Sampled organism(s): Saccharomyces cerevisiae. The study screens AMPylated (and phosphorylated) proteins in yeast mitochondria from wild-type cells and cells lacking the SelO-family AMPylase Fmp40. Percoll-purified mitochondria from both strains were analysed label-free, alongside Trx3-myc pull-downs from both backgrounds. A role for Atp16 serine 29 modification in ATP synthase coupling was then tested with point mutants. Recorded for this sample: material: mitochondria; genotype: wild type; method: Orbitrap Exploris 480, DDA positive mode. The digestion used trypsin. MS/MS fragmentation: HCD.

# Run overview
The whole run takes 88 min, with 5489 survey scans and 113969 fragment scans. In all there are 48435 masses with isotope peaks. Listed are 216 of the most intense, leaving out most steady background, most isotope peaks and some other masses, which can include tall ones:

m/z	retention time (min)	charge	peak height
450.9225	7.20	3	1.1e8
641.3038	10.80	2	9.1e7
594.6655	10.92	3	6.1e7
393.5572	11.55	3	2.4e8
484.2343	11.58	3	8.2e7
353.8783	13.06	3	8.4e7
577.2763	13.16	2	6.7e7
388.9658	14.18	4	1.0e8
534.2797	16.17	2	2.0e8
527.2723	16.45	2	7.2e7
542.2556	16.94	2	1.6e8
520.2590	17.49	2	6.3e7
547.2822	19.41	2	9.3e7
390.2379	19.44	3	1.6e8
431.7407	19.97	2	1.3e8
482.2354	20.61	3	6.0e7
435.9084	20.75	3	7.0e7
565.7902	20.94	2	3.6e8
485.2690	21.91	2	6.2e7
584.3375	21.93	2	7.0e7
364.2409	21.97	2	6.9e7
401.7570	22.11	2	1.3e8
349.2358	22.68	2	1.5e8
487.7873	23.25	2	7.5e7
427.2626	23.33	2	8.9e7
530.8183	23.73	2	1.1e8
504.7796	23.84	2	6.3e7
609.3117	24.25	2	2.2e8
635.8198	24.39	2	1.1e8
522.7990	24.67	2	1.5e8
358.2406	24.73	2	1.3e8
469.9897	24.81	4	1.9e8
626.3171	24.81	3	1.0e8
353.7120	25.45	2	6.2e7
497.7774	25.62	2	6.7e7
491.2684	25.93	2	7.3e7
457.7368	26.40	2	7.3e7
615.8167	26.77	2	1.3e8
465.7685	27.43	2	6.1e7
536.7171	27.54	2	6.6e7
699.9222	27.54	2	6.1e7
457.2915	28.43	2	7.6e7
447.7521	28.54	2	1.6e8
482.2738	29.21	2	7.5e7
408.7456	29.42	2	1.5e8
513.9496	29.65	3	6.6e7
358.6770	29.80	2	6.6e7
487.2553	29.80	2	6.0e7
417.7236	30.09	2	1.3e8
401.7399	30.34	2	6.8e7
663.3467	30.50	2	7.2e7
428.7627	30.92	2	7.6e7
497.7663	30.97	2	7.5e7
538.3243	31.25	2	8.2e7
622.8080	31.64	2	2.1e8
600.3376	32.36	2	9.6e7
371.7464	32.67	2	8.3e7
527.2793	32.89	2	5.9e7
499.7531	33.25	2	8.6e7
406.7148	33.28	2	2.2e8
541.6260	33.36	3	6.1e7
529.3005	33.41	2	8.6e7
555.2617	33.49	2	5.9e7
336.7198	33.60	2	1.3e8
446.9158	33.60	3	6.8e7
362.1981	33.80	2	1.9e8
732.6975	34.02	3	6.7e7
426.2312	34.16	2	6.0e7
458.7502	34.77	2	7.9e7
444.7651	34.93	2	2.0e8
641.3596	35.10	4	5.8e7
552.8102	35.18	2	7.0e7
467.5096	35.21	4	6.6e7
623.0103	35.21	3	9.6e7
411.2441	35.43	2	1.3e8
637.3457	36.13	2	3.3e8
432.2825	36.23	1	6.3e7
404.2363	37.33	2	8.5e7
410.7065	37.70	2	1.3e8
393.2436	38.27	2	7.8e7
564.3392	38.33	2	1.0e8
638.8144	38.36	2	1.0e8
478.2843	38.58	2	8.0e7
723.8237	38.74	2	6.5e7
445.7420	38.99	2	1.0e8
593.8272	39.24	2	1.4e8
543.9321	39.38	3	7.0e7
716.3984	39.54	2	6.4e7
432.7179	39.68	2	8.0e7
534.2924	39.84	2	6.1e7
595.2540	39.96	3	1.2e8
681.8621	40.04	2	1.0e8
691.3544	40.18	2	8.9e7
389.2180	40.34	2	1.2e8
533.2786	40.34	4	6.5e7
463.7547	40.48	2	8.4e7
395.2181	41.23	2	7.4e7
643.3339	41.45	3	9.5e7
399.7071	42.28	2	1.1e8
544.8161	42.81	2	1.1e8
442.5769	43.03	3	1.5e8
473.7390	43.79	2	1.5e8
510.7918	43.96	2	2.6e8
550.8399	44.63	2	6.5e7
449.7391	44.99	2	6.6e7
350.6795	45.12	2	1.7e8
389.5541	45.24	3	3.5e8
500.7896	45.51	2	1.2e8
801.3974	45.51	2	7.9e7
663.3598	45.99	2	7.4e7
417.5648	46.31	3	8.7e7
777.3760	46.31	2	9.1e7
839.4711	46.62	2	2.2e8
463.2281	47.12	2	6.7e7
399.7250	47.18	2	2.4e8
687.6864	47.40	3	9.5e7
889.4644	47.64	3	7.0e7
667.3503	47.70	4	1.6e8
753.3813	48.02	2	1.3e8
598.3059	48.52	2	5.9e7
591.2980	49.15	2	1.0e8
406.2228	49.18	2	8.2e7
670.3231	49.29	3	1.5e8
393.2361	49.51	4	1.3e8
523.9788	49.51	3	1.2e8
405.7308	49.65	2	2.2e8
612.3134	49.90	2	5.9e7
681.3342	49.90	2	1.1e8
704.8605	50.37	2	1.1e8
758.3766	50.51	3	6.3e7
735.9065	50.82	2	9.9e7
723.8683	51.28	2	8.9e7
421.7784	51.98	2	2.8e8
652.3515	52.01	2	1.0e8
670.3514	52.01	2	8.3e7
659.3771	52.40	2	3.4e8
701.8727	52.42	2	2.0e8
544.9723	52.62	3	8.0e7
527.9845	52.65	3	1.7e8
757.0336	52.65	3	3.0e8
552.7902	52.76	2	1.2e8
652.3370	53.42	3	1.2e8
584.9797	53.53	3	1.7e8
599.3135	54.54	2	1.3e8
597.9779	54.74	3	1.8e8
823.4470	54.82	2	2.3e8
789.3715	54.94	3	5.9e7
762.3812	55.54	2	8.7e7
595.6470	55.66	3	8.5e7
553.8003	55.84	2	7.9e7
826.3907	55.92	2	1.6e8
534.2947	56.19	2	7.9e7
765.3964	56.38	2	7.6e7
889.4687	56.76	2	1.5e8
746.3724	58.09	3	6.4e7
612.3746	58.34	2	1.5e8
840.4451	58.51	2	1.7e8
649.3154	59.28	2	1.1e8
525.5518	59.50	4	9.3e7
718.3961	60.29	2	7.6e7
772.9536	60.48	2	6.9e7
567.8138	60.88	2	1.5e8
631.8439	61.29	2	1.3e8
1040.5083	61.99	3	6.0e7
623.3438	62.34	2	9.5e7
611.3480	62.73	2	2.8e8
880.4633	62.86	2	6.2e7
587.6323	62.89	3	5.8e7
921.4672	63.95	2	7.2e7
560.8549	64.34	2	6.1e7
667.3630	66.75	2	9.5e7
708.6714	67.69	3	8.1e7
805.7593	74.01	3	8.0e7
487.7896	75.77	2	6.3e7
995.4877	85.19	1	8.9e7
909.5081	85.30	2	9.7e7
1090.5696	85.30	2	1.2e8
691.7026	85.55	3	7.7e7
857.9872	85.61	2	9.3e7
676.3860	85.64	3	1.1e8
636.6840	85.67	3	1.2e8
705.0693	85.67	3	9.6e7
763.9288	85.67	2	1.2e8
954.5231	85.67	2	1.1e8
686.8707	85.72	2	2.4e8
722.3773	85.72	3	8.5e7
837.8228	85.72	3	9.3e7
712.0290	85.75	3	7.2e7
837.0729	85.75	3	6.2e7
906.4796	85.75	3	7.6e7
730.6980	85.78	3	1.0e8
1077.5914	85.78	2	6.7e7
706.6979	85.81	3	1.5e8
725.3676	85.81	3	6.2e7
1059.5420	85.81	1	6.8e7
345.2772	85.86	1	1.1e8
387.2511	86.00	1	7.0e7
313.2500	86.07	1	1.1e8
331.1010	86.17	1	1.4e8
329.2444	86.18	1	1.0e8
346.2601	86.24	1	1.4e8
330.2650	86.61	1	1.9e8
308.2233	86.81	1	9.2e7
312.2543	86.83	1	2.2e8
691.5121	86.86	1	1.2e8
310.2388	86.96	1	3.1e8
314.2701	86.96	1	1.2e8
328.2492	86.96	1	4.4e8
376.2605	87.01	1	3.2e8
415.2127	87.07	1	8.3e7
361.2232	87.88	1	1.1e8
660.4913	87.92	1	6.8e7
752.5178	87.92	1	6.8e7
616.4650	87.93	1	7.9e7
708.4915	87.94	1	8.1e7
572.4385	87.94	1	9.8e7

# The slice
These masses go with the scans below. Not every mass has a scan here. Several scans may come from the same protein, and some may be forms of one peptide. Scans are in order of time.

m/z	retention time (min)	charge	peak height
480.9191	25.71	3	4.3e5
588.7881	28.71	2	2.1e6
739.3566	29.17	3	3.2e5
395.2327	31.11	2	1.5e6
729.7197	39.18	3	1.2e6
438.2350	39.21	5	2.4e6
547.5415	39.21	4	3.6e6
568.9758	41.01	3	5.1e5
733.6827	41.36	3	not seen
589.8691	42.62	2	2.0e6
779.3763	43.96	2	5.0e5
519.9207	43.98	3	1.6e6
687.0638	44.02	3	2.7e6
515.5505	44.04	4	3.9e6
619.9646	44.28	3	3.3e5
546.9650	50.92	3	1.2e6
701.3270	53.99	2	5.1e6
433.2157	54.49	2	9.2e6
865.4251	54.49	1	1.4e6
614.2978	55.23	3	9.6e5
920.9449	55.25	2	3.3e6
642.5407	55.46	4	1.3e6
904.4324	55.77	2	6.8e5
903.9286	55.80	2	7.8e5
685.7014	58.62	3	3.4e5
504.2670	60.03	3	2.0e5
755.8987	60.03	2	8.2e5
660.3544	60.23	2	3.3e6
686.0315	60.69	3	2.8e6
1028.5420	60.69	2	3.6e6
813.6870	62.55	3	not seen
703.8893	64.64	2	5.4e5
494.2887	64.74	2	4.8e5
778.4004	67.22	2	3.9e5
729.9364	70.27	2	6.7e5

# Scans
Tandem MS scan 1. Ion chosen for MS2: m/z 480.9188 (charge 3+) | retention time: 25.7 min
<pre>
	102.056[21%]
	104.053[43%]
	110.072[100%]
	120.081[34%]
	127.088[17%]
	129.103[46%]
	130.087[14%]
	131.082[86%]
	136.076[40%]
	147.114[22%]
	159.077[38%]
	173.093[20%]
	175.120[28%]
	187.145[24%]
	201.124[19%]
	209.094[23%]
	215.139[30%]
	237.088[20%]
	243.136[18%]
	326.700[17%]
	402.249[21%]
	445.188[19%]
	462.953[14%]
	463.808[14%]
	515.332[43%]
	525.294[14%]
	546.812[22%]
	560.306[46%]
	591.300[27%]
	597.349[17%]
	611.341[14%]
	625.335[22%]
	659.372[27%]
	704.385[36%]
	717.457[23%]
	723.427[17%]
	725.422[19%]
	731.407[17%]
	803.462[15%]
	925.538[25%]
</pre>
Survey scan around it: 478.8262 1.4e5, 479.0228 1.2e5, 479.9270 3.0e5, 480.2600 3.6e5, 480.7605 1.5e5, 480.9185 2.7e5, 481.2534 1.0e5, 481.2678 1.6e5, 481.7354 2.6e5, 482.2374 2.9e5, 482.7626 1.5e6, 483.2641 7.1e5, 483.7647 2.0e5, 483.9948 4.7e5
Peak annotations:
- 175.120: y1 +R
- 597.349: y4 +FFK
- 725.422: y5 +Q
- 925.538: y7 +TV
- 560.306: y9++ +GH
- 159.077: b2 +SA
- 131.082: a2
- 110.072: H immonium
- 120.081: F immonium
- 136.076: Y immonium
Top candidate: SAYGHTVQFFKR (very high, 99%)
Source protein: Altered inheritance of mitochondria protein 24, mitochondrial (AIM24, P47127)

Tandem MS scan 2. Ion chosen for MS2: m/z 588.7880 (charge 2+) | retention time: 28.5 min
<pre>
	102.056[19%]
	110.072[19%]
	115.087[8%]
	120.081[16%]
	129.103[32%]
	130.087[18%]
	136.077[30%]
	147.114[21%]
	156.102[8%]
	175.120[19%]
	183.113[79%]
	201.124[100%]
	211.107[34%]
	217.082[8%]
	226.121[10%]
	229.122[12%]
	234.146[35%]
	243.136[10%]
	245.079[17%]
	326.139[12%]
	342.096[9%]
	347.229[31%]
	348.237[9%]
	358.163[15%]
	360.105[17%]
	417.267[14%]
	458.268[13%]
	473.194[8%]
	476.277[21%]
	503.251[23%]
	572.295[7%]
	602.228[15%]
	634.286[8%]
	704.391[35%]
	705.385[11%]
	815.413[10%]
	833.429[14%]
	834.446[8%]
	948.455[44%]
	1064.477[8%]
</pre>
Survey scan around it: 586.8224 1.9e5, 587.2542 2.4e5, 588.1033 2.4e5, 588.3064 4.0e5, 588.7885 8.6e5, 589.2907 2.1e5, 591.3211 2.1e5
Peak annotations:
- 147.114: y1 +K
- 234.146: y2 +S
- 347.229: y3 +L
- 476.277: y4 +E
- 704.391: y6 +DL
- 833.429: y7 +E
- 948.455: y8 +D
- 229.122: b2 +EV
- 473.194: b4 +DE
- 129.103: y1-H2O
- 130.087: y1-NH3
- 458.268: y4-H2O
- 815.413: y7-H2O
- 211.107: b2-H2O
- 326.139: b3-H2O
- 102.056: a1
- 201.124: a2
- 217.082: int DE-CO
- 243.136: int LE
- 245.079: int DE
- 342.096: int DED-H2O
- 358.163: int EDL
- 360.105: int DED
Top candidate: EVDEDLELSK (very high, 99%)
Source protein: ATP-dependent clpX-like chaperone, mitochondrial (MCX1, P38323)

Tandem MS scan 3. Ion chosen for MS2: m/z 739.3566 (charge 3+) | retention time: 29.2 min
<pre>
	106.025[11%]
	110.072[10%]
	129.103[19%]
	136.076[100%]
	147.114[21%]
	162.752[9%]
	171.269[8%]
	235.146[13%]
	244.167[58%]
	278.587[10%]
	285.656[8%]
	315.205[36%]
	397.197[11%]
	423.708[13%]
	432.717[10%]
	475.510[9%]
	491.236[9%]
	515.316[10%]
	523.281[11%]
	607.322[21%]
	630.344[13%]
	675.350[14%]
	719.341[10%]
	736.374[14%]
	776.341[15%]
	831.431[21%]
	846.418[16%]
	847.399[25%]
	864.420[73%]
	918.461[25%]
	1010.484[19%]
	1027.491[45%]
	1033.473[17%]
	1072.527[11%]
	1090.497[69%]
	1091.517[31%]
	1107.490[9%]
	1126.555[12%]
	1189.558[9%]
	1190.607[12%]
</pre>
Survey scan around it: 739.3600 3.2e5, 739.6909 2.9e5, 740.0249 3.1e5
Peak annotations:
- 147.114: y1 +K
- 244.167: y2 +P
- 315.205: y3 +A
- 515.316: y5 +TV
- 630.344: y6 +D
- 831.431: y8 +SN
- 918.461: y9 +S
- 1033.473: y10 +D
- 1090.497: y11 +G
- 1189.558: y12 +V
- 607.322: b5
- 736.374: b6 +E
- 397.197: b7++ +G
- 864.420: b8 +A
- 432.717: b8++
- 1027.491: b9 +Y
- 1126.555: b10 +V
- 129.103: y1-H2O
- 719.341: b6-NH3
- 846.418: b8-H2O
- 847.399: b8-NH3
- 423.708: b8-H2O++
- 110.072: H immonium
- 136.076: Y immonium
Top candidate: QELHVEGAYVGDSSNDTVAPK (very high, 99%)
Source protein: Altered inheritance of mitochondria protein 24, mitochondrial (AIM24, P47127)

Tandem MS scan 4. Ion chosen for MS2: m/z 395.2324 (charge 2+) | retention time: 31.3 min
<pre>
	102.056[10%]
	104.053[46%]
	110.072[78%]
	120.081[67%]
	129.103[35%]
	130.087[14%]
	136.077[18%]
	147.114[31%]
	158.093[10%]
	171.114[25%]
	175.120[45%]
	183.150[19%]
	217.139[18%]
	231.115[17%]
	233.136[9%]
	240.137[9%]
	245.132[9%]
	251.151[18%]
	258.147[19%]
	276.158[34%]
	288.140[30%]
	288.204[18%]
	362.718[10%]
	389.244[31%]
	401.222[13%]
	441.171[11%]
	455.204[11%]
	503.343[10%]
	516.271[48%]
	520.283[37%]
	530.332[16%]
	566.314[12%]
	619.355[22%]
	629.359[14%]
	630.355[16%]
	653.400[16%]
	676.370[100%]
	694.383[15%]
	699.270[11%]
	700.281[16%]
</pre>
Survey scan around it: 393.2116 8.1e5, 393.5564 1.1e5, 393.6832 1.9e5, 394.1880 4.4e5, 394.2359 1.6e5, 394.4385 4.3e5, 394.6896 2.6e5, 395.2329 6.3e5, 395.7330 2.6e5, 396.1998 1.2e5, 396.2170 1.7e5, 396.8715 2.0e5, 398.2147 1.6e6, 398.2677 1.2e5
Peak annotations:
- 147.114: y1 +K
- 276.158: y2 +E
- 389.244: y3 +L
- 520.283: y4 +M
- 619.355: y5 +V
- 676.370: y6 +G
- 171.114: b2 +LG
- 401.222: b4 +VM
- 129.103: y1-H2O
- 130.087: y1-NH3
- 258.147: y2-H2O
- 288.140: int GVM
- 102.056: E immonium
- 104.053: M immonium
Top candidate: LGVMLEK (very high, 99%)
Source protein: ATP-dependent clpX-like chaperone, mitochondrial (MCX1, P38323)

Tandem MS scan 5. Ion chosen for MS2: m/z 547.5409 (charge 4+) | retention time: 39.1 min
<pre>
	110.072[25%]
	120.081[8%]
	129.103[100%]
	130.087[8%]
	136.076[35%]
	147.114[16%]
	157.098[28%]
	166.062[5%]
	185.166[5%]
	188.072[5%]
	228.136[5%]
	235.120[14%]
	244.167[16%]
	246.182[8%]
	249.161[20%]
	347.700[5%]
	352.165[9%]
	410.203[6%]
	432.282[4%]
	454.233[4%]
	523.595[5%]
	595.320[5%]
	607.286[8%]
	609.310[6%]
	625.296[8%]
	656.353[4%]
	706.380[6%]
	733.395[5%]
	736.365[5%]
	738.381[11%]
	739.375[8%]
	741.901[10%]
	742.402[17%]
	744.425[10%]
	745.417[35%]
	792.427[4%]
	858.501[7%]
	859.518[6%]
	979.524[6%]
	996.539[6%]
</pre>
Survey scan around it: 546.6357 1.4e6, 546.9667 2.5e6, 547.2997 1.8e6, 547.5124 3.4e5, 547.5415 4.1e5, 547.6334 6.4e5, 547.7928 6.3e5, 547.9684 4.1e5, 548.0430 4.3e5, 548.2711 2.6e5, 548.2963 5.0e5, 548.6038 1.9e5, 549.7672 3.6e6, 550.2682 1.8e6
Peak annotations:
- 147.114: y1 +K
- 244.167: y2 +P
- 595.320: y5 +HDV
- 347.700: y6++ +V
- 979.524: y9 +GLD
- 129.103: y1-H2O
- 130.087: y1-NH3
- 738.381: b13-H2O++
- 249.161: a2
- 352.165: int DVH
- 110.072: H immonium
- 136.076: Y immonium
Top candidate: LYPHYIGHNLGLDVHDVPK (high, 90%)
Source protein: Intermediate cleaving peptidase 55 (ICP55, P40051)

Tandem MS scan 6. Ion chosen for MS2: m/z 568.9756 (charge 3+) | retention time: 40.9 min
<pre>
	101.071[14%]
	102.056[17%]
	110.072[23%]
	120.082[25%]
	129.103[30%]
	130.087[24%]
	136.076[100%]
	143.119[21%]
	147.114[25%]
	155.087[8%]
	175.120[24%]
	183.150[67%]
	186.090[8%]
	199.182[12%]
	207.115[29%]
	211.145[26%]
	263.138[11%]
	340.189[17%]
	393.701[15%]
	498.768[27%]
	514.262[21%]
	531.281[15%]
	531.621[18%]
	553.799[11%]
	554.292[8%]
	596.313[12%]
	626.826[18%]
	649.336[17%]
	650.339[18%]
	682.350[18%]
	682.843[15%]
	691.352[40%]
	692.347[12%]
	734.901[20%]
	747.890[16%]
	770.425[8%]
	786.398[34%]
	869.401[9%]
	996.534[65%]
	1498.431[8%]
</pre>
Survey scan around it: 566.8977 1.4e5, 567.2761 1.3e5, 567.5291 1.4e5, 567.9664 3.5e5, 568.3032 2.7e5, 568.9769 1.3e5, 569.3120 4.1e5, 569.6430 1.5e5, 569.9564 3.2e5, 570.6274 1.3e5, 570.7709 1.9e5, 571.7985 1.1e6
Peak annotations:
- 263.138: y2 +PF
- 649.336: y5 +ETR
- 786.398: y6 +H
- 393.701: y6++
- 996.534: y8 +PL
- 498.768: y8++
- 626.826: y11++ +AGQ
- 691.352: y12++ +E
- 747.890: y13++ +I
- 531.281: y14+++ +P
- 211.145: b2 +IP
- 770.425: b14++
- 553.799: y9-H2O++
- 554.292: y9-NH3++
- 682.350: y12-H2O++
- 682.843: y12-NH3++
- 183.150: a2
- 186.090: int GQ
- 340.189: int PIE
- 101.071: Q immonium
- 102.056: E immonium
- 110.072: H immonium
- 120.082: F immonium
Top candidate: IPIEAGQPLHETRPF (very high, 99%)
Source protein: Intermediate cleaving peptidase 55 (ICP55, P40051)

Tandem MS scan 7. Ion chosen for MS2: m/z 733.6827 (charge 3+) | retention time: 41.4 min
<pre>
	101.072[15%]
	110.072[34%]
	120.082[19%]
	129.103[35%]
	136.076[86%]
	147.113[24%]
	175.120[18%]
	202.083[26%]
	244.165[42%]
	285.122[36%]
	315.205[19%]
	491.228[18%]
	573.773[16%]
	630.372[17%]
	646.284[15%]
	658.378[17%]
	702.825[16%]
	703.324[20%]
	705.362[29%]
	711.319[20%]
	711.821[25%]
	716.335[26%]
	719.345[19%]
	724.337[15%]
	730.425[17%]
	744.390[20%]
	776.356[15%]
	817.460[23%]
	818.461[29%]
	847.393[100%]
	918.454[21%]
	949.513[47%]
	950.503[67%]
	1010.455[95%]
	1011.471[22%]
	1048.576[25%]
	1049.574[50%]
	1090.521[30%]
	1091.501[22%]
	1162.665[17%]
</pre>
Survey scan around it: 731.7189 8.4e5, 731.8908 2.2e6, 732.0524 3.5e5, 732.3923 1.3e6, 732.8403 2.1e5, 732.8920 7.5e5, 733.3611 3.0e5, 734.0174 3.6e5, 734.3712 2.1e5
Compared with scan 3, this peptide measures about 17.02 Da lighter. Recurring here: that scan's y1, y2, y3, y9 and y11. Shifted by that mass: that scan's b6 to 719.345, b8 to 847.393, b9 to 1010.455.
Peak annotations:
- 147.113: y1 +K
- 244.165: y2 +P
- 315.205: y3 +A
- 744.390: y7
- 918.454: y9 +SS
- 1090.521: y11 +GD
- 491.228: b4
- 719.345: b6 +VE
- 776.356: b7 +G
- 847.393: b8 +A
- 1010.455: b9 +Y
- 129.103: y1-H2O
- 703.324: y14-H2O++
- 1091.501: b10-H2O
- 202.083: int SN
- 101.072: Q immonium
- 110.072: H immonium
- 136.076: Y immonium
Top candidate: (pyro)-QELHVEGAYVGDSSNDTVAPK (very high, 99%)
Source protein: Altered inheritance of mitochondria protein 24, mitochondrial (AIM24, P47127)

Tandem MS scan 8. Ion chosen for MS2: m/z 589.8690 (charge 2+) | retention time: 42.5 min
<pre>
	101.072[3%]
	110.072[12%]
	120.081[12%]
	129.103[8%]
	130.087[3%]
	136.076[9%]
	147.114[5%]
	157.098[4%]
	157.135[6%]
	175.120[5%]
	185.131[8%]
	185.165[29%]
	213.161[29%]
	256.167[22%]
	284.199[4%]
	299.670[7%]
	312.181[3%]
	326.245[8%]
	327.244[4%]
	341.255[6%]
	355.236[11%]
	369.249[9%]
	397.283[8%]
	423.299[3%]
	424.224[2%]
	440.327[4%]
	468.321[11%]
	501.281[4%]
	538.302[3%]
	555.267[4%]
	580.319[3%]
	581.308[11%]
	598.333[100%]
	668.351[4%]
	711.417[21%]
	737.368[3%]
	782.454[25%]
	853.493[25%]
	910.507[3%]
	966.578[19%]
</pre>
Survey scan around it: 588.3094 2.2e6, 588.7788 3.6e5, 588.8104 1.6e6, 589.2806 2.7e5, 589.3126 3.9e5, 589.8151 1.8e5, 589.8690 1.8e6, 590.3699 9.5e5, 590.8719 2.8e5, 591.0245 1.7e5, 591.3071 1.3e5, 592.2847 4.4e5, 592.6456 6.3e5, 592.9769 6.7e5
Peak annotations:
- 175.120: y1 +R
- 501.281: y4 +PTQ
- 598.333: y5 +P
- 299.670: y5++
- 711.417: y6 +I
- 782.454: y7 +A
- 853.493: y8 +A
- 966.578: y9 +L
- 213.161: b2 +LV
- 326.245: b3 +L
- 397.283: b4 +A
- 468.321: b5 +A
- 580.319: y5-H2O
- 581.308: y5-NH3
- 185.165: a2
- 440.327: a5
- 157.135: int LA-CO
- 185.131: int LA
- 256.167: int LAA
- 284.199: int VLA
- 355.236: int VLAA
- 369.249: int LAAI
- 424.224: int PPTQ
- 101.072: Q immonium
Top candidate: LVLAAIPPTQR (very high, 99%)
Source protein: Large ribosomal subunit protein mL53 (MRPL44, P19956)

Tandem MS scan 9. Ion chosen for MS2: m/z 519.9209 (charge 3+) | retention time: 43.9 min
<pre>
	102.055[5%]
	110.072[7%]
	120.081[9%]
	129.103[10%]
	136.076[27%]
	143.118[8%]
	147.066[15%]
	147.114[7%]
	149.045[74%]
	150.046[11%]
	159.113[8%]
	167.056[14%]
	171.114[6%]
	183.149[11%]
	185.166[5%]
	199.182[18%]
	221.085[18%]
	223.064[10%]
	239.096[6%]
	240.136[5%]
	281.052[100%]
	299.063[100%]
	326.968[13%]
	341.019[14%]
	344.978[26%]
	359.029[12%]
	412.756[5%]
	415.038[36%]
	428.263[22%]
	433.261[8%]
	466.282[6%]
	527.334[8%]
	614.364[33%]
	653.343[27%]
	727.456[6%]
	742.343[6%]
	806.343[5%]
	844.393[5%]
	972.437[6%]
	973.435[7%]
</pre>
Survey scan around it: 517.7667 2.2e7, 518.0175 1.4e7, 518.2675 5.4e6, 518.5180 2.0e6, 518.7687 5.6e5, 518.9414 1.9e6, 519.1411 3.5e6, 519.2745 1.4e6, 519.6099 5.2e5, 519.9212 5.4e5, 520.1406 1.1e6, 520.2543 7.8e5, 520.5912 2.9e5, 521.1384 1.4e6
Peak annotations:
- 147.114: y1 +K
- 806.343: y6
- 433.261: b3 +RYI
- 653.343: b5 +YG
- 129.103: y1-H2O
- 742.343: y6-CH4SO
- 120.081: F immonium
- 136.076: Y immonium
Top candidate: RYIYGVDSYFM(ox)K (high, 90%)
Source protein: Altered inheritance of mitochondria protein 24, mitochondrial (AIM24, P47127)

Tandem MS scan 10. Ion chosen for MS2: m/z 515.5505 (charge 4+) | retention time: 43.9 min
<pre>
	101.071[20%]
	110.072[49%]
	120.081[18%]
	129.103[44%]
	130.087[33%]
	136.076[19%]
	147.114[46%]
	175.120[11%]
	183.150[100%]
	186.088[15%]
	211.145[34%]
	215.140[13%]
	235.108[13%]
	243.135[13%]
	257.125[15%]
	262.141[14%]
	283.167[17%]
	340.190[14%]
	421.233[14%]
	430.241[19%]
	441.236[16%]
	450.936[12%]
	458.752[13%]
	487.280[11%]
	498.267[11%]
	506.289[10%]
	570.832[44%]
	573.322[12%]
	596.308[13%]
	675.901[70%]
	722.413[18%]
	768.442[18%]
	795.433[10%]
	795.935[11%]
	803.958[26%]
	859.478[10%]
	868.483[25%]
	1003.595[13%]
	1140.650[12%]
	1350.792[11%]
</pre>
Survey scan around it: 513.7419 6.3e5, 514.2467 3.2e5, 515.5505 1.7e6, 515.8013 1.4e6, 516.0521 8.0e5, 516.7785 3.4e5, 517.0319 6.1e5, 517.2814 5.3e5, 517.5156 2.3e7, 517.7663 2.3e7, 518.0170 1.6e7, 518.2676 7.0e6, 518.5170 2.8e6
Against scan 6, the neutral mass is about 354.27 Da heavier. Recurring here: that scan's b2. Moved by the same mass, divided by the ion's charge: scan 6's y5 to 1003.595 (y8 here), y6 to 1140.650 (y9 here), y6++ to 570.832 (y9++ here), y8 to 1350.792 (y11 here), y8++ to 675.901 (y11++ here).
Peak annotations:
- 147.114: y1 +K
- 1003.595: y8
- 1140.650: y9 +H
- 570.832: y9++
- 1350.792: y11 +PL
- 675.901: y11++
- 450.936: y11+++
- 768.442: y13++ +GQ
- 803.958: y14++ +A
- 868.483: y15++ +E
- 487.280: y17++++ +PI
- 211.145: b2 +IP
- 129.103: y1-H2O
- 130.087: y1-NH3
- 859.478: y15-H2O++
- 183.150: a2
- 186.088: int GQ
- 215.140: int IE-CO
- 243.135: int IE
- 257.125: int AGQ
- 340.190: int PIE
- 596.308: int PIEAGQ
- 101.071: Q immonium
- 110.072: H immonium
- 120.081: F immonium
Top candidate: IPIEAGQPLHETRPFLIK (high, 90%)
Source protein: Intermediate cleaving peptidase 55 (ICP55, P40051)

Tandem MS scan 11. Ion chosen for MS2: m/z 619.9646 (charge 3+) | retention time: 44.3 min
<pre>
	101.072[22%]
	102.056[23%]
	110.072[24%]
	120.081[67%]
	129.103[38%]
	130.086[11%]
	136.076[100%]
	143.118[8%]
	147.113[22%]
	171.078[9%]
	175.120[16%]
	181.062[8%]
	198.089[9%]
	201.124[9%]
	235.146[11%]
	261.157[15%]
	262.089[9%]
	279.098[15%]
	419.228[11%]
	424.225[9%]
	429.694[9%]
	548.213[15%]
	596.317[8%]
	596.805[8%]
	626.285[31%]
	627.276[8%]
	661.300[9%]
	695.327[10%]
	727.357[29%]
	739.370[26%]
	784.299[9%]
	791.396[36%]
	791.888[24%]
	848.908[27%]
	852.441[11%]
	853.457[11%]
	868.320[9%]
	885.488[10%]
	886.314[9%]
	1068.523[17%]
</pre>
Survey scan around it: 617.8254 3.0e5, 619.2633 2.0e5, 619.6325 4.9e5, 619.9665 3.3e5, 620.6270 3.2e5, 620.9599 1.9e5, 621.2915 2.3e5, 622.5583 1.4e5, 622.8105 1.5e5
Peak annotations:
- 147.113: y1 +K
- 261.157: y2 +N
- 424.225: y3 +Y
- 626.285: y5 +SD
- 739.370: y6 +I
- 852.441: y7 +I
- 1068.523: y9 +SE
- 262.089: b2 +NM(ox)
- 548.213: b5 +GTQ
- 661.300: b6 +I
- 129.103: y1-H2O
- 130.086: y1-NH3
- 198.089: b2-CH4SO
- 101.072: Q immonium
- 102.056: E immonium
- 136.076: Y immonium
Top candidate: NM(ox)GTQIQSEIISDYNK isolated at M+1 (very high, 99%)
Source protein: Large ribosomal subunit protein mL53 (MRPL44, P19956)

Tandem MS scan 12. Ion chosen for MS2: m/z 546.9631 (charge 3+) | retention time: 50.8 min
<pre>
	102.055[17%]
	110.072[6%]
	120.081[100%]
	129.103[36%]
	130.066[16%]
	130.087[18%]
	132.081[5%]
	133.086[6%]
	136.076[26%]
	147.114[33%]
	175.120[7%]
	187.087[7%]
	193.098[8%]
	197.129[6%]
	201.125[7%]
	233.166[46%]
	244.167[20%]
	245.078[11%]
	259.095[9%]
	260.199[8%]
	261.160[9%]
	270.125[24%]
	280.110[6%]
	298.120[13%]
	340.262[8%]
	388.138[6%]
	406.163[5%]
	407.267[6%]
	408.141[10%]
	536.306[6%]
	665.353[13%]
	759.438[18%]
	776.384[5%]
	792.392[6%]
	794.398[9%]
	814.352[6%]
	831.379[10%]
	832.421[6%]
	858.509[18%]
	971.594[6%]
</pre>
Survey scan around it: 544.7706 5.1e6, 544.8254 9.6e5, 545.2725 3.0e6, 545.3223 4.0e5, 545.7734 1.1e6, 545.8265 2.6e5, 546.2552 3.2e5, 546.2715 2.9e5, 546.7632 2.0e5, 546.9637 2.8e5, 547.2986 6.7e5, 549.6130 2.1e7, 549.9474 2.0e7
Peak annotations:
- 147.114: y1 +K
- 759.438: y7
- 858.509: y8 +V
- 971.594: y9 +I
- 261.160: b2 +FL
- 129.103: y1-H2O
- 130.087: y1-NH3
- 233.166: a2
- 245.078: int DE
- 408.141: int DEY
- 102.055: E immonium
- 120.081: F immonium
- 136.076: Y immonium
Top candidate: FLDEYIVGQEIGKK (high, 90%)
Source protein: ATP-dependent clpX-like chaperone, mitochondrial (MCX1, P38323)

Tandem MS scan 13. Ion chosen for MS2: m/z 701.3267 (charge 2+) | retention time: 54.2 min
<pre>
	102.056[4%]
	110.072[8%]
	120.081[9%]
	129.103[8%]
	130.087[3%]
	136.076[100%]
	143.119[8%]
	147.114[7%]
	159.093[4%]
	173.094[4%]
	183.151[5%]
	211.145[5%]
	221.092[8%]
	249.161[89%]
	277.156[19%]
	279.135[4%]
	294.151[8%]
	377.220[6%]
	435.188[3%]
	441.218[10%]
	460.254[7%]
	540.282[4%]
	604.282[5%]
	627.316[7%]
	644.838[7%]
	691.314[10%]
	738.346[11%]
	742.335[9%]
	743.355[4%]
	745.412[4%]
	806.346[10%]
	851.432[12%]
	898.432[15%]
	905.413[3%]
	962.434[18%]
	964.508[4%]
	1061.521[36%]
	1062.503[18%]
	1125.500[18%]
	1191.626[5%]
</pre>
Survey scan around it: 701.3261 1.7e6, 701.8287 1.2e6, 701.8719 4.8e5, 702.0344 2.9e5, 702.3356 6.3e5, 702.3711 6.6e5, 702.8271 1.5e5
Against scan 9, this peptide measures about 156.10 Da lighter. Recurring here: scan 9's y1 and y6. Moved by the same mass: scan 9's b3 to 277.156 (b2 here).
Peak annotations:
- 147.114: y1 +K
- 294.151: y2 +M(ox)
- 441.218: y3 +F
- 604.282: y4 +Y
- 691.314: y5 +S
- 806.346: y6 +D
- 905.413: y7 +V
- 962.434: y8 +G
- 1125.500: y9 +Y
- 277.156: b2 +YI
- 129.103: y1-H2O
- 130.087: y1-NH3
- 377.220: y3-CH4SO
- 540.282: y4-CH4SO
- 627.316: y5-CH4SO
- 898.432: y8-CH4SO
- 249.161: a2
- 221.092: int YG
- 435.188: int YGVD
- 120.081: F immonium
- 136.076: Y immonium
Top candidate: YIYGVDSYFM(ox)K (very high, 99%)
Source protein: Altered inheritance of mitochondria protein 24, mitochondrial (AIM24, P47127)

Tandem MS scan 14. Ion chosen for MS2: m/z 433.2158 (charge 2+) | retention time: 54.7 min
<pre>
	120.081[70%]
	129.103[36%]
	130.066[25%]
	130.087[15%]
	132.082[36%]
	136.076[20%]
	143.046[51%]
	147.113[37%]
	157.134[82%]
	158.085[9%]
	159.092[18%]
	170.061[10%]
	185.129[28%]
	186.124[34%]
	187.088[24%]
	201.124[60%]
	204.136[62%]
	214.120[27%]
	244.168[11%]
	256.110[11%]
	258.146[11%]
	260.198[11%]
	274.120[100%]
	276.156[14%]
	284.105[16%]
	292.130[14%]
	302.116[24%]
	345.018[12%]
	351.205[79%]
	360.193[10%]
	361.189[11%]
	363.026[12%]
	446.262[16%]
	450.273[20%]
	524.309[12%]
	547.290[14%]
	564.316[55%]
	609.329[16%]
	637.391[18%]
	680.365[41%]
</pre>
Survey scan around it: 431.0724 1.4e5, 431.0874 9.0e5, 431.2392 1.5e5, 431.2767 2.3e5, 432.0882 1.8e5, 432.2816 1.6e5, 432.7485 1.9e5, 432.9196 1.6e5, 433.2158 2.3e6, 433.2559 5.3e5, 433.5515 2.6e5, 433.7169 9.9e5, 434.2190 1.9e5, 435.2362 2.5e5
Peak annotations:
- 147.113: y1 +K
- 204.136: y2 +G
- 351.205: y3 +F
- 450.273: y4 +V
- 564.316: y5 +N
- 302.116: b2 +DW
- 129.103: y1-H2O
- 130.087: y1-NH3
- 186.124: y2-H2O
- 547.290: y5-NH3
- 284.105: b2-H2O
- 274.120: a2
- 214.120: int NV
- 361.189: int NVF
- 120.081: F immonium
- 159.092: W immonium
Top candidate: DWNVFGK (very high, 99%)
Source protein: Altered inheritance of mitochondria protein 24, mitochondrial (AIM24, P47127)

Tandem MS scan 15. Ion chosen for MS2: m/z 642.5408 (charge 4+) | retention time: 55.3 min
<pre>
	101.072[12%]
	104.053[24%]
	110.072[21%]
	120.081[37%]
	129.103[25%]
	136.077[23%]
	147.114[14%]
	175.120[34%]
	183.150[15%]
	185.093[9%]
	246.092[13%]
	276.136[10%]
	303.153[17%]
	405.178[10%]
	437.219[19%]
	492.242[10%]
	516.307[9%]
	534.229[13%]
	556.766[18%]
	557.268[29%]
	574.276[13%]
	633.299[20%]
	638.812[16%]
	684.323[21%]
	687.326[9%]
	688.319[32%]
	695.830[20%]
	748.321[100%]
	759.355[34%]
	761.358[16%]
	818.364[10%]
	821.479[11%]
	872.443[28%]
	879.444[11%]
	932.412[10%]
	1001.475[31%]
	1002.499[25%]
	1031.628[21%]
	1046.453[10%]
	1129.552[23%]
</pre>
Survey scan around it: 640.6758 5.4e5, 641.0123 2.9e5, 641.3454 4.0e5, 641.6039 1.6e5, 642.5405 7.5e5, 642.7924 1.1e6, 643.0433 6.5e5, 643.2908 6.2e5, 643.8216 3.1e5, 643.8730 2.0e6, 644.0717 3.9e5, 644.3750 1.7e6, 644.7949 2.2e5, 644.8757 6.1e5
Peak annotations:
- 175.120: y1 +R
- 437.219: y3 +FD
- 574.276: y4 +H
- 688.319: y5 +N
- 759.355: y6 +A
- 872.443: y7 +L
- 1001.475: y8 +E
- 1129.552: y9 +Q
- 638.812: y10++ +F
- 695.830: y11++ +N
- 761.358: y12++ +M
- 818.364: y13++ +N
- 405.178: b3 +KEM(ox)
- 534.229: b4 +E
- 633.299: b5 +V
- 748.321: b6 +D
- 932.412: b8 +PS
- 1046.453: b9 +N
- 492.242: y8-H2O++
- 556.766: y9-NH3++
- 687.326: y11-NH3++
- 684.323: b6-CH4SO
- 185.093: int PS
- 246.092: int NM
- 276.136: int FQ
- 101.072: Q immonium
- 104.053: M immonium
- 110.072: H immonium
- 120.081: F immonium
Top candidate: KEM(ox)EVDPSNMNFQELANHFDR (very high, 99%)
Source protein: Large ribosomal subunit protein mL53 (MRPL44, P19956)

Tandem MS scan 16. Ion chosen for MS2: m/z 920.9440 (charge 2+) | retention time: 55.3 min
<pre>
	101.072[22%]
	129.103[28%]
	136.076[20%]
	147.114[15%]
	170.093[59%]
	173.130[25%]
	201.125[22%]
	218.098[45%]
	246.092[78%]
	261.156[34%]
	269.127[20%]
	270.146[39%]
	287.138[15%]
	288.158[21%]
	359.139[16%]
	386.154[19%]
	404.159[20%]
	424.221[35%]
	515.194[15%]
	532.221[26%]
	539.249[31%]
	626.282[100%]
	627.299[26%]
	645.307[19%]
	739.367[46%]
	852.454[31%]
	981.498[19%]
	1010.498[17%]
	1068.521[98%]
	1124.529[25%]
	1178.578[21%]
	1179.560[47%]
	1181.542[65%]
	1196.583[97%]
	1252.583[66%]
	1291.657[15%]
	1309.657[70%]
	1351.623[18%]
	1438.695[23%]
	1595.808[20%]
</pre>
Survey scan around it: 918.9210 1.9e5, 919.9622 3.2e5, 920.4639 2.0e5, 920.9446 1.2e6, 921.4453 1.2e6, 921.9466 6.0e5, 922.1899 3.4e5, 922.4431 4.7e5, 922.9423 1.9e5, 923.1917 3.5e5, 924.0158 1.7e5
Peak annotations:
- 147.114: y1 +K
- 261.156: y2 +N
- 424.221: y3 +Y
- 539.249: y4 +D
- 626.282: y5 +S
- 739.367: y6 +I
- 852.454: y7 +I
- 981.498: y8 +E
- 1068.521: y9 +S
- 1196.583: y10 +Q
- 1309.657: y11 +I
- 1595.808: y14 +GTQ
- 246.092: b2 +NM
- 404.159: b4 +GT
- 532.221: b5 +Q
- 645.307: b6 +I
- 129.103: y1-H2O
- 1178.578: y10-H2O
- 1179.560: y10-NH3
- 1291.657: y11-H2O
- 386.154: b4-H2O
- 515.194: b5-NH3
- 627.299: b6-H2O
- 218.098: a2
- 269.127: int GTQ-H2O
- 287.138: int GTQ
- 101.072: Q immonium
- 136.076: Y immonium
Top candidate: NMGTQIQSEIISDYNK (very high, 99%)
Source protein: Large ribosomal subunit protein mL53 (MRPL44, P19956)
Likely co-fragmented peptide: SISISVAGGGGGFGAAGGFGGR/2 at m/z 919.96, with b2 201.125, b3 288.158, y14 1124.529, y16 1252.583, y18 1438.695

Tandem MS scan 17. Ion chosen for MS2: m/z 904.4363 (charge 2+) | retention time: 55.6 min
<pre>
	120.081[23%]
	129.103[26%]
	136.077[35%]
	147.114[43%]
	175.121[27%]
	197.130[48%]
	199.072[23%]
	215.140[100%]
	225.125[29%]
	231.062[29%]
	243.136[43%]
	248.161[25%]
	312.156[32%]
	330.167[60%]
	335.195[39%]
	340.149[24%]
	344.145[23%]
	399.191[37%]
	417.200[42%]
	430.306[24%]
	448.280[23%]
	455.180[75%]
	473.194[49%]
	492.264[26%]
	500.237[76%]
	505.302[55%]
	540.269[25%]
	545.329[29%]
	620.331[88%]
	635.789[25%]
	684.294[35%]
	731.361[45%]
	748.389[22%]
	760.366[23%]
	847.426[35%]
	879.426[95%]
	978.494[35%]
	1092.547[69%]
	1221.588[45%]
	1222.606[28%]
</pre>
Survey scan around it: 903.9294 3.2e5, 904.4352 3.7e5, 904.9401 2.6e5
Peak annotations:
- 147.114: y1 +K
- 248.161: y2 +T
- 335.195: y3 +S
- 448.280: y4 +L
- 505.302: y5 +G
- 620.331: y6 +N(deam)
- 748.389: y7 +Q
- 879.426: y8 +M
- 978.494: y9 +V
- 1092.547: y10 +N
- 1221.588: y11 +E
- 243.136: b2 +EI
- 473.194: b4 +DD
- 129.103: y1-H2O
- 731.361: y7-NH3
- 225.125: b2-H2O
- 340.149: b3-H2O
- 455.180: b4-H2O
- 215.140: a2
- 330.167: a3
- 231.062: int DD
- 344.145: int IDD
Top candidate: EIDDLENVMQN(deam)GLSTK isolated at M+1 (high, 90%)
Source protein: Intermediate cleaving peptidase 55 (ICP55, P40051)

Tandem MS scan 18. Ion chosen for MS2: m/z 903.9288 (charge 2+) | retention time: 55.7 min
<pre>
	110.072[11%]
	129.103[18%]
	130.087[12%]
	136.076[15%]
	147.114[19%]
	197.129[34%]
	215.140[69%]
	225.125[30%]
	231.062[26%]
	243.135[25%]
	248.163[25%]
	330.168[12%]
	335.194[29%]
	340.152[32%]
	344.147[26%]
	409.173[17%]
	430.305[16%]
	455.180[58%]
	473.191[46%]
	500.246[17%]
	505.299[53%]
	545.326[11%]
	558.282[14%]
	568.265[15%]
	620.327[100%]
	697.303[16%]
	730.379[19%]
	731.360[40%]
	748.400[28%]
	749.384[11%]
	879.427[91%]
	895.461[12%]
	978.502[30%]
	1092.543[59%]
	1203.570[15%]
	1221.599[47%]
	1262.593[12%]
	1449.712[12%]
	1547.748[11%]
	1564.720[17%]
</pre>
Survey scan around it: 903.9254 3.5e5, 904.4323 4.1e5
Peak annotations:
- 147.114: y1 +K
- 248.163: y2 +T
- 335.194: y3 +S
- 505.299: y5 +GL
- 620.327: y6 +N(deam)
- 748.400: y7 +Q
- 879.427: y8 +M
- 978.502: y9 +V
- 1092.543: y10 +N
- 1221.599: y11 +E
- 1449.712: y13 +DL
- 1564.720: y14 +D
- 243.135: b2 +EI
- 473.191: b4 +DD
- 129.103: y1-H2O
- 130.087: y1-NH3
- 730.379: y7-H2O
- 731.360: y7-NH3
- 1203.570: y11-H2O
- 225.125: b2-H2O
- 340.152: b3-H2O
- 455.180: b4-H2O
- 568.265: b5-H2O
- 697.303: b6-H2O
- 215.140: a2
- 330.168: a3
- 231.062: int DD
- 344.147: int IDD
Top candidate: EIDDLENVMQN(deam)GLSTK (very high, 99%)
Source protein: Intermediate cleaving peptidase 55 (ICP55, P40051)

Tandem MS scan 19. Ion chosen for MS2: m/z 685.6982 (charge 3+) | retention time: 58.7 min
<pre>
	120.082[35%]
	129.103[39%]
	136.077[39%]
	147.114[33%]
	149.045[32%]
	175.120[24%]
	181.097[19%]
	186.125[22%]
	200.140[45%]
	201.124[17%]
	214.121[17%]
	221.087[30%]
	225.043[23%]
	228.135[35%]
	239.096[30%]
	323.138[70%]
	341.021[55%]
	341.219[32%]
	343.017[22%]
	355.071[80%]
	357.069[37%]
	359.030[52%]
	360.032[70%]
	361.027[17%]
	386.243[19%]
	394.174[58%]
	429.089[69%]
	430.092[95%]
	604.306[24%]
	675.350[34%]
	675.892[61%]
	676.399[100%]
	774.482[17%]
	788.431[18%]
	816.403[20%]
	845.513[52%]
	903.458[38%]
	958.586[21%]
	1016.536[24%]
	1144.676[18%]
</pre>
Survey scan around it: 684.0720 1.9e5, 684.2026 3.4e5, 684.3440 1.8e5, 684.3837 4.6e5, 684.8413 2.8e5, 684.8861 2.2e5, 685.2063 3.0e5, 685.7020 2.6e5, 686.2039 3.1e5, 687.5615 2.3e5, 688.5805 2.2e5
Peak annotations:
- 175.120: y1 +R
- 604.306: y5
- 675.350: y6 +A
- 788.431: y7 +I
- 903.458: y8 +D
- 1016.536: y9 +L
- 228.135: b2 +NI
- 341.219: b3 +L
- 200.140: a2
Top candidate: NILAINGQSQLDIANSVER (high, 90%)
Source protein: Altered inheritance of mitochondria protein 24, mitochondrial (AIM24, P47127)

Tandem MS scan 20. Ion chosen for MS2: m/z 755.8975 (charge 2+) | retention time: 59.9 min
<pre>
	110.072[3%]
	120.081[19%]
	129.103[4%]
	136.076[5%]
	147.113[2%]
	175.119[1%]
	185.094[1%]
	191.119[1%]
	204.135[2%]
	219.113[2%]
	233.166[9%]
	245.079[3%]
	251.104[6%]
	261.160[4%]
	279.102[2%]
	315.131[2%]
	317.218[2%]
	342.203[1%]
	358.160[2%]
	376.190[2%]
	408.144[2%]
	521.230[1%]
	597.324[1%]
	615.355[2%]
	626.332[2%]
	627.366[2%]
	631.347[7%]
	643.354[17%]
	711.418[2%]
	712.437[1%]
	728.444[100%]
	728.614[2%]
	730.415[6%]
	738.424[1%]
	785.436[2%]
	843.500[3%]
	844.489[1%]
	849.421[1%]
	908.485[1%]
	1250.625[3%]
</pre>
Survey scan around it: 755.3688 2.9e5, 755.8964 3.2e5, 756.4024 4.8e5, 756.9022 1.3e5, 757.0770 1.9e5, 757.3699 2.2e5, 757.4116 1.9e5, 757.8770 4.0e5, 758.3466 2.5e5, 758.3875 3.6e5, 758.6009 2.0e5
Against scan 12, the neutral mass is about 128.09 Da lighter. Shared peaks include scan 12's b2 and y1. Moved by the same mass: that scan's y7 to 631.347 (y6 here), y8 to 730.415 (y7 here), y9 to 843.500 (y8 here).
Peak annotations:
- 147.113: y1 +K
- 204.135: y2 +G
- 317.218: y3 +I
- 631.347: y6 +GQE
- 730.415: y7 +V
- 843.500: y8 +I
- 1250.625: y11 +DEY
- 261.160: b2 +FL
- 376.190: b3 +D
- 129.103: y1-H2O
- 233.166: a2
- 315.131: int GQE
- 358.160: int LDE
- 408.144: int DEY
- 521.230: int LDEY
- 120.081: F immonium
- 136.076: Y immonium
Top candidate: FLDEYIVGQEIGK (very high, 99%)
Source protein: ATP-dependent clpX-like chaperone, mitochondrial (MCX1, P38323)

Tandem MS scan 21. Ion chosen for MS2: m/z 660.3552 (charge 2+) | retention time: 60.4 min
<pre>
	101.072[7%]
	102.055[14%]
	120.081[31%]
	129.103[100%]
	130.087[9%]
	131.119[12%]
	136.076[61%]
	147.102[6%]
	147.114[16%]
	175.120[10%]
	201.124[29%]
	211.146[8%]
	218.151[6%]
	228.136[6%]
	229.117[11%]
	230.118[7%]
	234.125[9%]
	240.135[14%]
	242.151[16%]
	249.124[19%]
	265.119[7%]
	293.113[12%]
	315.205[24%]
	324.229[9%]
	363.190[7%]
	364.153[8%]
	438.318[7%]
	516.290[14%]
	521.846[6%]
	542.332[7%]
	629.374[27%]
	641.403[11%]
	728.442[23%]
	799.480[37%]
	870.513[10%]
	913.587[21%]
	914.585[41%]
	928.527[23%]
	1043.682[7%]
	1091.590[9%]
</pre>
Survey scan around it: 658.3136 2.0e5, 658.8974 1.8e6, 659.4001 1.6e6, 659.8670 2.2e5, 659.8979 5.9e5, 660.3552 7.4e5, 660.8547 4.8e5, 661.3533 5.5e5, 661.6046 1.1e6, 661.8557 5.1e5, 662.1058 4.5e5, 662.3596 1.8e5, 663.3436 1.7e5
Peak annotations:
- 175.120: y1 +R
- 516.290: y4 +NVQ
- 629.374: y5 +L
- 728.442: y6 +V
- 799.480: y7 +A
- 928.527: y8 +E
- 1091.590: y9 +Y
- 229.117: b2 +DL
- 201.124: a2
- 364.153: int YEA
- 101.072: Q immonium
- 102.055: E immonium
- 136.076: Y immonium
Top candidate: DLYEAVLNVQR (very high, 99%)
Source protein: Intermediate cleaving peptidase 55 (ICP55, P40051)

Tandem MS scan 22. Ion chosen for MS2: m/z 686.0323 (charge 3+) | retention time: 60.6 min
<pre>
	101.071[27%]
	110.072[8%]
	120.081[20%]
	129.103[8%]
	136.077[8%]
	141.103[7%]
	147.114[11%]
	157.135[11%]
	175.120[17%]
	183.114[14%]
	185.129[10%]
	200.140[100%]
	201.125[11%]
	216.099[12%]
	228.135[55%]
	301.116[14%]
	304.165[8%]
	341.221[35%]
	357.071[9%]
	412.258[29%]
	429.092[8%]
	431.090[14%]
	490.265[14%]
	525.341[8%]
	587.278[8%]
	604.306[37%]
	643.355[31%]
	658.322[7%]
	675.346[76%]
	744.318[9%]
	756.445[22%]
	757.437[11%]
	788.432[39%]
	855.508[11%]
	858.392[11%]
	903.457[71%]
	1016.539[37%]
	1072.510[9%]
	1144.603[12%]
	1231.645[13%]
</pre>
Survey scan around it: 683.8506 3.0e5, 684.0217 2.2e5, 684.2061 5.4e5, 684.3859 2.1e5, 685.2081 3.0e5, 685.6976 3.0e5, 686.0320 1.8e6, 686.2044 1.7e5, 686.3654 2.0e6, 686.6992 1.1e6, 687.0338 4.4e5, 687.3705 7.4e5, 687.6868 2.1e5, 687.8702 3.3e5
Relative to scan 19, this peptide measures about 1.00 Da heavier. Recurring here: scan 19's b2, b3, y1, y5, y6, y7, y8 and y9.
Peak annotations:
- 175.120: y1 +R
- 304.165: y2 +E
- 490.265: y4 +SV
- 604.306: y5 +N
- 675.346: y6 +A
- 788.432: y7 +I
- 903.457: y8 +D
- 1016.539: y9 +L
- 1144.603: y10 +Q
- 1231.645: y11 +S
- 228.135: b2 +NI
- 341.221: b3 +L
- 412.258: b4 +A
- 525.341: b5 +I
- 587.278: y5-NH3
- 658.322: y6-NH3
- 200.140: a2
- 157.135: int LA-CO
- 185.129: int LA
- 216.099: int QS
- 301.116: int N(deam)GQ
- 101.071: Q immonium
Top candidate: NILAIN(deam)GQSQLDIANSVER (high, 90%)
Source protein: Altered inheritance of mitochondria protein 24, mitochondrial (AIM24, P47127)

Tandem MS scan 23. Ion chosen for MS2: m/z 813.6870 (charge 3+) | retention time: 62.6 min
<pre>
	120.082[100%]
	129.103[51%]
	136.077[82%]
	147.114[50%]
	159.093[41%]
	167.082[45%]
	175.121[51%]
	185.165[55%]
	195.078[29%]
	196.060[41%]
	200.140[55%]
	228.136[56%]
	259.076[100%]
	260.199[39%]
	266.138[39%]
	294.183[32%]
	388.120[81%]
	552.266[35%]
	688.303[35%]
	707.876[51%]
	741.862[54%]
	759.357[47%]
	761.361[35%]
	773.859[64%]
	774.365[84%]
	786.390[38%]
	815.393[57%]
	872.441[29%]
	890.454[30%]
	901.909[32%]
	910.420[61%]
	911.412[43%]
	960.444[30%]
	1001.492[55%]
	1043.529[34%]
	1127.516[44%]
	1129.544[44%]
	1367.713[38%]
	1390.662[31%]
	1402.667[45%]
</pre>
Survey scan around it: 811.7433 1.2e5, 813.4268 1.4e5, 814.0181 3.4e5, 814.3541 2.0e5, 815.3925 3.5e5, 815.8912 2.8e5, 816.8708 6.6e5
Relative to scan 15, this peptide measures about 128.09 Da lighter. The peaks in common include that scan's y1, y6, y7, y8, y9 and y12++.
Peak annotations:
- 175.121: y1 +R
- 759.357: y6
- 872.441: y7 +L
- 1001.492: y8 +E
- 1129.544: y9 +Q
- 1390.662: y11 +NF
- 761.361: y12++ +M
- 910.420: y15++ +PSN
- 901.909: y15-NH3++
- 259.076: b2-H2O
- 388.120: b3-H2O
- 120.082: F immonium
Top candidate: EM(ox)EVDPSNMNFQELANHFDR (high, 90%)
Source protein: Large ribosomal subunit protein mL53 (MRPL44, P19956)

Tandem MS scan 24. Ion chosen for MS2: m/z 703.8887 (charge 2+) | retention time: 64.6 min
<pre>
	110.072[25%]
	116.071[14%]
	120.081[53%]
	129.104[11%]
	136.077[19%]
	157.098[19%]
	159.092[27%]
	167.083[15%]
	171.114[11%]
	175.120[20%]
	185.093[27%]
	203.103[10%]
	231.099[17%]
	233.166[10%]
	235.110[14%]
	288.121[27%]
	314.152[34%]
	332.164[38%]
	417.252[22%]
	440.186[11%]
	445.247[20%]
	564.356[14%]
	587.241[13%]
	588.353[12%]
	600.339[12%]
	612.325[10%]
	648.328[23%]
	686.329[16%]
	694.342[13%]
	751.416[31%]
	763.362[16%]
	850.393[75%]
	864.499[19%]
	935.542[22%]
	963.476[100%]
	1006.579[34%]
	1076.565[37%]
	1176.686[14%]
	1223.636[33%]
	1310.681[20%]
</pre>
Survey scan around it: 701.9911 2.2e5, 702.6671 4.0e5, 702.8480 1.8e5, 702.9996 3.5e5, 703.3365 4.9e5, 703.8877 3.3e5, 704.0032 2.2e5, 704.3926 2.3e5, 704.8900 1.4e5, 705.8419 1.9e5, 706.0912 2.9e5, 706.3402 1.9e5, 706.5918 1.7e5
Peak annotations:
- 175.120: y1 +R
- 588.353: y6
- 751.416: y7 +Y
- 864.499: y8 +L
- 935.542: y9 +A
- 1006.579: y10 +A
- 1176.686: y12 +GL
- 231.099: b2 +TE
- 288.121: b3 +G
- 203.103: a2
- 136.077: Y immonium
Top candidate: TEGLAALYTGLAAR (very high, 99%)
Source protein: Mitochondrial carrier protein MTM1 (MTM1, P53320)

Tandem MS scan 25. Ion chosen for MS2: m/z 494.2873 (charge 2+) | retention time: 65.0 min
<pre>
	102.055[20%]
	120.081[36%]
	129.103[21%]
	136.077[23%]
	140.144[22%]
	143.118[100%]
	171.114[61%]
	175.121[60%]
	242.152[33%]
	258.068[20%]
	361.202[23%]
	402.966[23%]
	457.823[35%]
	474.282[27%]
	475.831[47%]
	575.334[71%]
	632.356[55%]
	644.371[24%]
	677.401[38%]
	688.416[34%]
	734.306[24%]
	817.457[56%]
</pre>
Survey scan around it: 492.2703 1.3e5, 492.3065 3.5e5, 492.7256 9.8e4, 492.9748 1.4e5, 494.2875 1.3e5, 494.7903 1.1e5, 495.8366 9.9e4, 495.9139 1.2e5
Peak annotations:
- 175.121: y1 +R
- 361.202: y2 +W
- 474.282: y3 +L
- 575.334: y4 +T
- 688.416: y5 +I
- 817.457: y6 +E
- 171.114: b2 +GL
- 143.118: a2
- 102.055: E immonium
Top candidate: GLEITLWR (very high, 99%)
Source protein: Mitochondrial carrier protein MTM1 (MTM1, P53320)

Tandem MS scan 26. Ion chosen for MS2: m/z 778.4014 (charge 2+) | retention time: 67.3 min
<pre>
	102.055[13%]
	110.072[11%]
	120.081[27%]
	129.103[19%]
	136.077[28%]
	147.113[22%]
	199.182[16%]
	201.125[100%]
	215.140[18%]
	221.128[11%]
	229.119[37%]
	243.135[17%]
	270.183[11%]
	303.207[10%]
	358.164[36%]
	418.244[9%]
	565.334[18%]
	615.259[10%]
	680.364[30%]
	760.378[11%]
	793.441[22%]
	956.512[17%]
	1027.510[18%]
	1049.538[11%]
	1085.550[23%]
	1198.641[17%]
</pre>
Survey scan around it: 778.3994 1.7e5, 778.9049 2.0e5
Peak annotations:
- 147.113: y1 +K
- 565.334: y5
- 680.364: y6 +N(deam)
- 793.441: y7 +I
- 956.512: y8 +Y
- 1085.550: y9 +E
- 1198.641: y10 +I
- 229.119: b2 +DI
- 358.164: b3 +E
- 129.103: y1-H2O
- 201.125: a2
- 215.140: int IE-CO
- 243.135: int IE
- 102.055: E immonium
- 136.077: Y immonium
Top candidate: DIEIEYIN(deam)GYVVK (very high, 99%)
Source protein: 2-dehydropantoate 2-reductase (PAN5, P38787)

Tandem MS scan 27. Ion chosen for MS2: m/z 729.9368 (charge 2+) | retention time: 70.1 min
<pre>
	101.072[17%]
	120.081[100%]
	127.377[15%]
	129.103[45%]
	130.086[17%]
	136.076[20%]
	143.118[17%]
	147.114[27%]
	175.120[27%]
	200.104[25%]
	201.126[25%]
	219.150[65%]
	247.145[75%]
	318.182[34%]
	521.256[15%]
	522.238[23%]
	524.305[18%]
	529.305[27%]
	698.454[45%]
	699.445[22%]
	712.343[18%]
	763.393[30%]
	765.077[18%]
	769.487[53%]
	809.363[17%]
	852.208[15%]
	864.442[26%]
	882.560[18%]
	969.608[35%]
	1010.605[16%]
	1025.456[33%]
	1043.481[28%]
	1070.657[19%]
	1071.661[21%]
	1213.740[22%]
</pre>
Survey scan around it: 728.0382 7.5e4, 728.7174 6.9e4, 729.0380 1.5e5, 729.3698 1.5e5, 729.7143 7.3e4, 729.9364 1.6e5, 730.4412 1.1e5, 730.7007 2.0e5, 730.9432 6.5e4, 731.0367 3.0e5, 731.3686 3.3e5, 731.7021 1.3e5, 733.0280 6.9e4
Peak annotations:
- 147.114: y1 +K
- 698.454: y6
- 769.487: y7 +A
- 882.560: y8 +I
- 969.608: y9 +S
- 1070.657: y10 +T
- 247.145: b2 +VF
- 318.182: b3 +A
- 129.103: y1-H2O
- 130.086: y1-NH3
- 219.150: a2
- 201.126: int SI
- 120.081: F immonium
- 1071.661: y10 M+1
Top candidate: VFAATSIAPLELVK (very high, 99%)
Source protein: Mitochondrial carrier protein MTM1 (MTM1, P53320)

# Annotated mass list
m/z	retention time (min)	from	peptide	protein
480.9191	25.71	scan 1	SAYGHTVQFFKR	AIM24
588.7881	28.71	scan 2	EVDEDLELSK	MCX1
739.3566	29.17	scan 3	QELHVEGAYVGDSSNDTVAPK	AIM24
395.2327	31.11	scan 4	LGVMLEK	MCX1
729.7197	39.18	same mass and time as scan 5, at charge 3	LYPHYIGHNLGLDVHDVPK	ICP55
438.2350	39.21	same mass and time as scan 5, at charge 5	LYPHYIGHNLGLDVHDVPK	ICP55
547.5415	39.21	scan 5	LYPHYIGHNLGLDVHDVPK	ICP55
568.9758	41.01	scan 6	IPIEAGQPLHETRPF	ICP55
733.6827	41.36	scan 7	(pyro)-QELHVEGAYVGDSSNDTVAPK	AIM24
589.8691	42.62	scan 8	LVLAAIPPTQR	MRPL44
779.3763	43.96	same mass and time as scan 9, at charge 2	RYIYGVDSYFM(ox)K	AIM24
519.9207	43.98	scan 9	RYIYGVDSYFM(ox)K	AIM24
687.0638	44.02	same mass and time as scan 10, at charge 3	IPIEAGQPLHETRPFLIK	ICP55
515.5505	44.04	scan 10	IPIEAGQPLHETRPFLIK	ICP55
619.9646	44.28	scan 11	NM(ox)GTQIQSEIISDYNK isolated at M+1	MRPL44
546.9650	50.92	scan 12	FLDEYIVGQEIGKK	MCX1
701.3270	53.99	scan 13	YIYGVDSYFM(ox)K	AIM24
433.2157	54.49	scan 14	DWNVFGK	AIM24
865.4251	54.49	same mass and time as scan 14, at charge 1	DWNVFGK	AIM24
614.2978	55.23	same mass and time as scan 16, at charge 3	NMGTQIQSEIISDYNK	MRPL44
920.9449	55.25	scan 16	NMGTQIQSEIISDYNK	MRPL44
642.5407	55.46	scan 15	KEM(ox)EVDPSNMNFQELANHFDR	MRPL44
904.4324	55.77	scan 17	EIDDLENVMQN(deam)GLSTK isolated at M+1	ICP55
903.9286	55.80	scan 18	EIDDLENVMQN(deam)GLSTK	ICP55
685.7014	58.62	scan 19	NILAINGQSQLDIANSVER	AIM24
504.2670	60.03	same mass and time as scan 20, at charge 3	FLDEYIVGQEIGK	MCX1
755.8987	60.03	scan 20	FLDEYIVGQEIGK	MCX1
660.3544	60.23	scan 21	DLYEAVLNVQR	ICP55
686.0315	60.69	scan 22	NILAIN(deam)GQSQLDIANSVER	AIM24
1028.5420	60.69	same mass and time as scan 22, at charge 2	NILAIN(deam)GQSQLDIANSVER	AIM24
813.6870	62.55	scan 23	EM(ox)EVDPSNMNFQELANHFDR	MRPL44
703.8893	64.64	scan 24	TEGLAALYTGLAAR	MTM1
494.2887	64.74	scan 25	GLEITLWR	MTM1
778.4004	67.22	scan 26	DIEIEYIN(deam)GYVVK	PAN5
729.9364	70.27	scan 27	VFAATSIAPLELVK	MTM1

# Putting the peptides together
- Scans 1, 3, 7, 9, 13, 14, 19 and 22: 6 peptides of Altered inheritance of mitochondria protein 24, mitochondrial (AIM24, P47127). These scans cover residues 149-155, 228-267, 276-287 and 299-310 of its 394 residues.
- Scans 2, 4, 12 and 20: 4 peptides of ATP-dependent clpX-like chaperone, mitochondrial (MCX1, P38323). These scans cover residues 45-58, 124-133 and 495-501 of its 520 residues.
- Scans 5, 6, 10, 17, 18 and 21: 5 peptides of Intermediate cleaving peptidase 55 (ICP55, P40051). These scans cover residues 40-57, 355-365, 410-428 and 487-502 of its 511 residues.
- Scans 8, 11, 15, 16 and 23: 4 peptides of Large ribosomal subunit protein mL53 (MRPL44, P19956). These scans cover residues 25-51 and 64-84 of its 98 residues.
- Scans 24, 25 and 27: 3 peptides of Mitochondrial carrier protein MTM1 (MTM1, P53320). These scans cover residues 170-183, 225-232 and 325-338 of its 366 residues.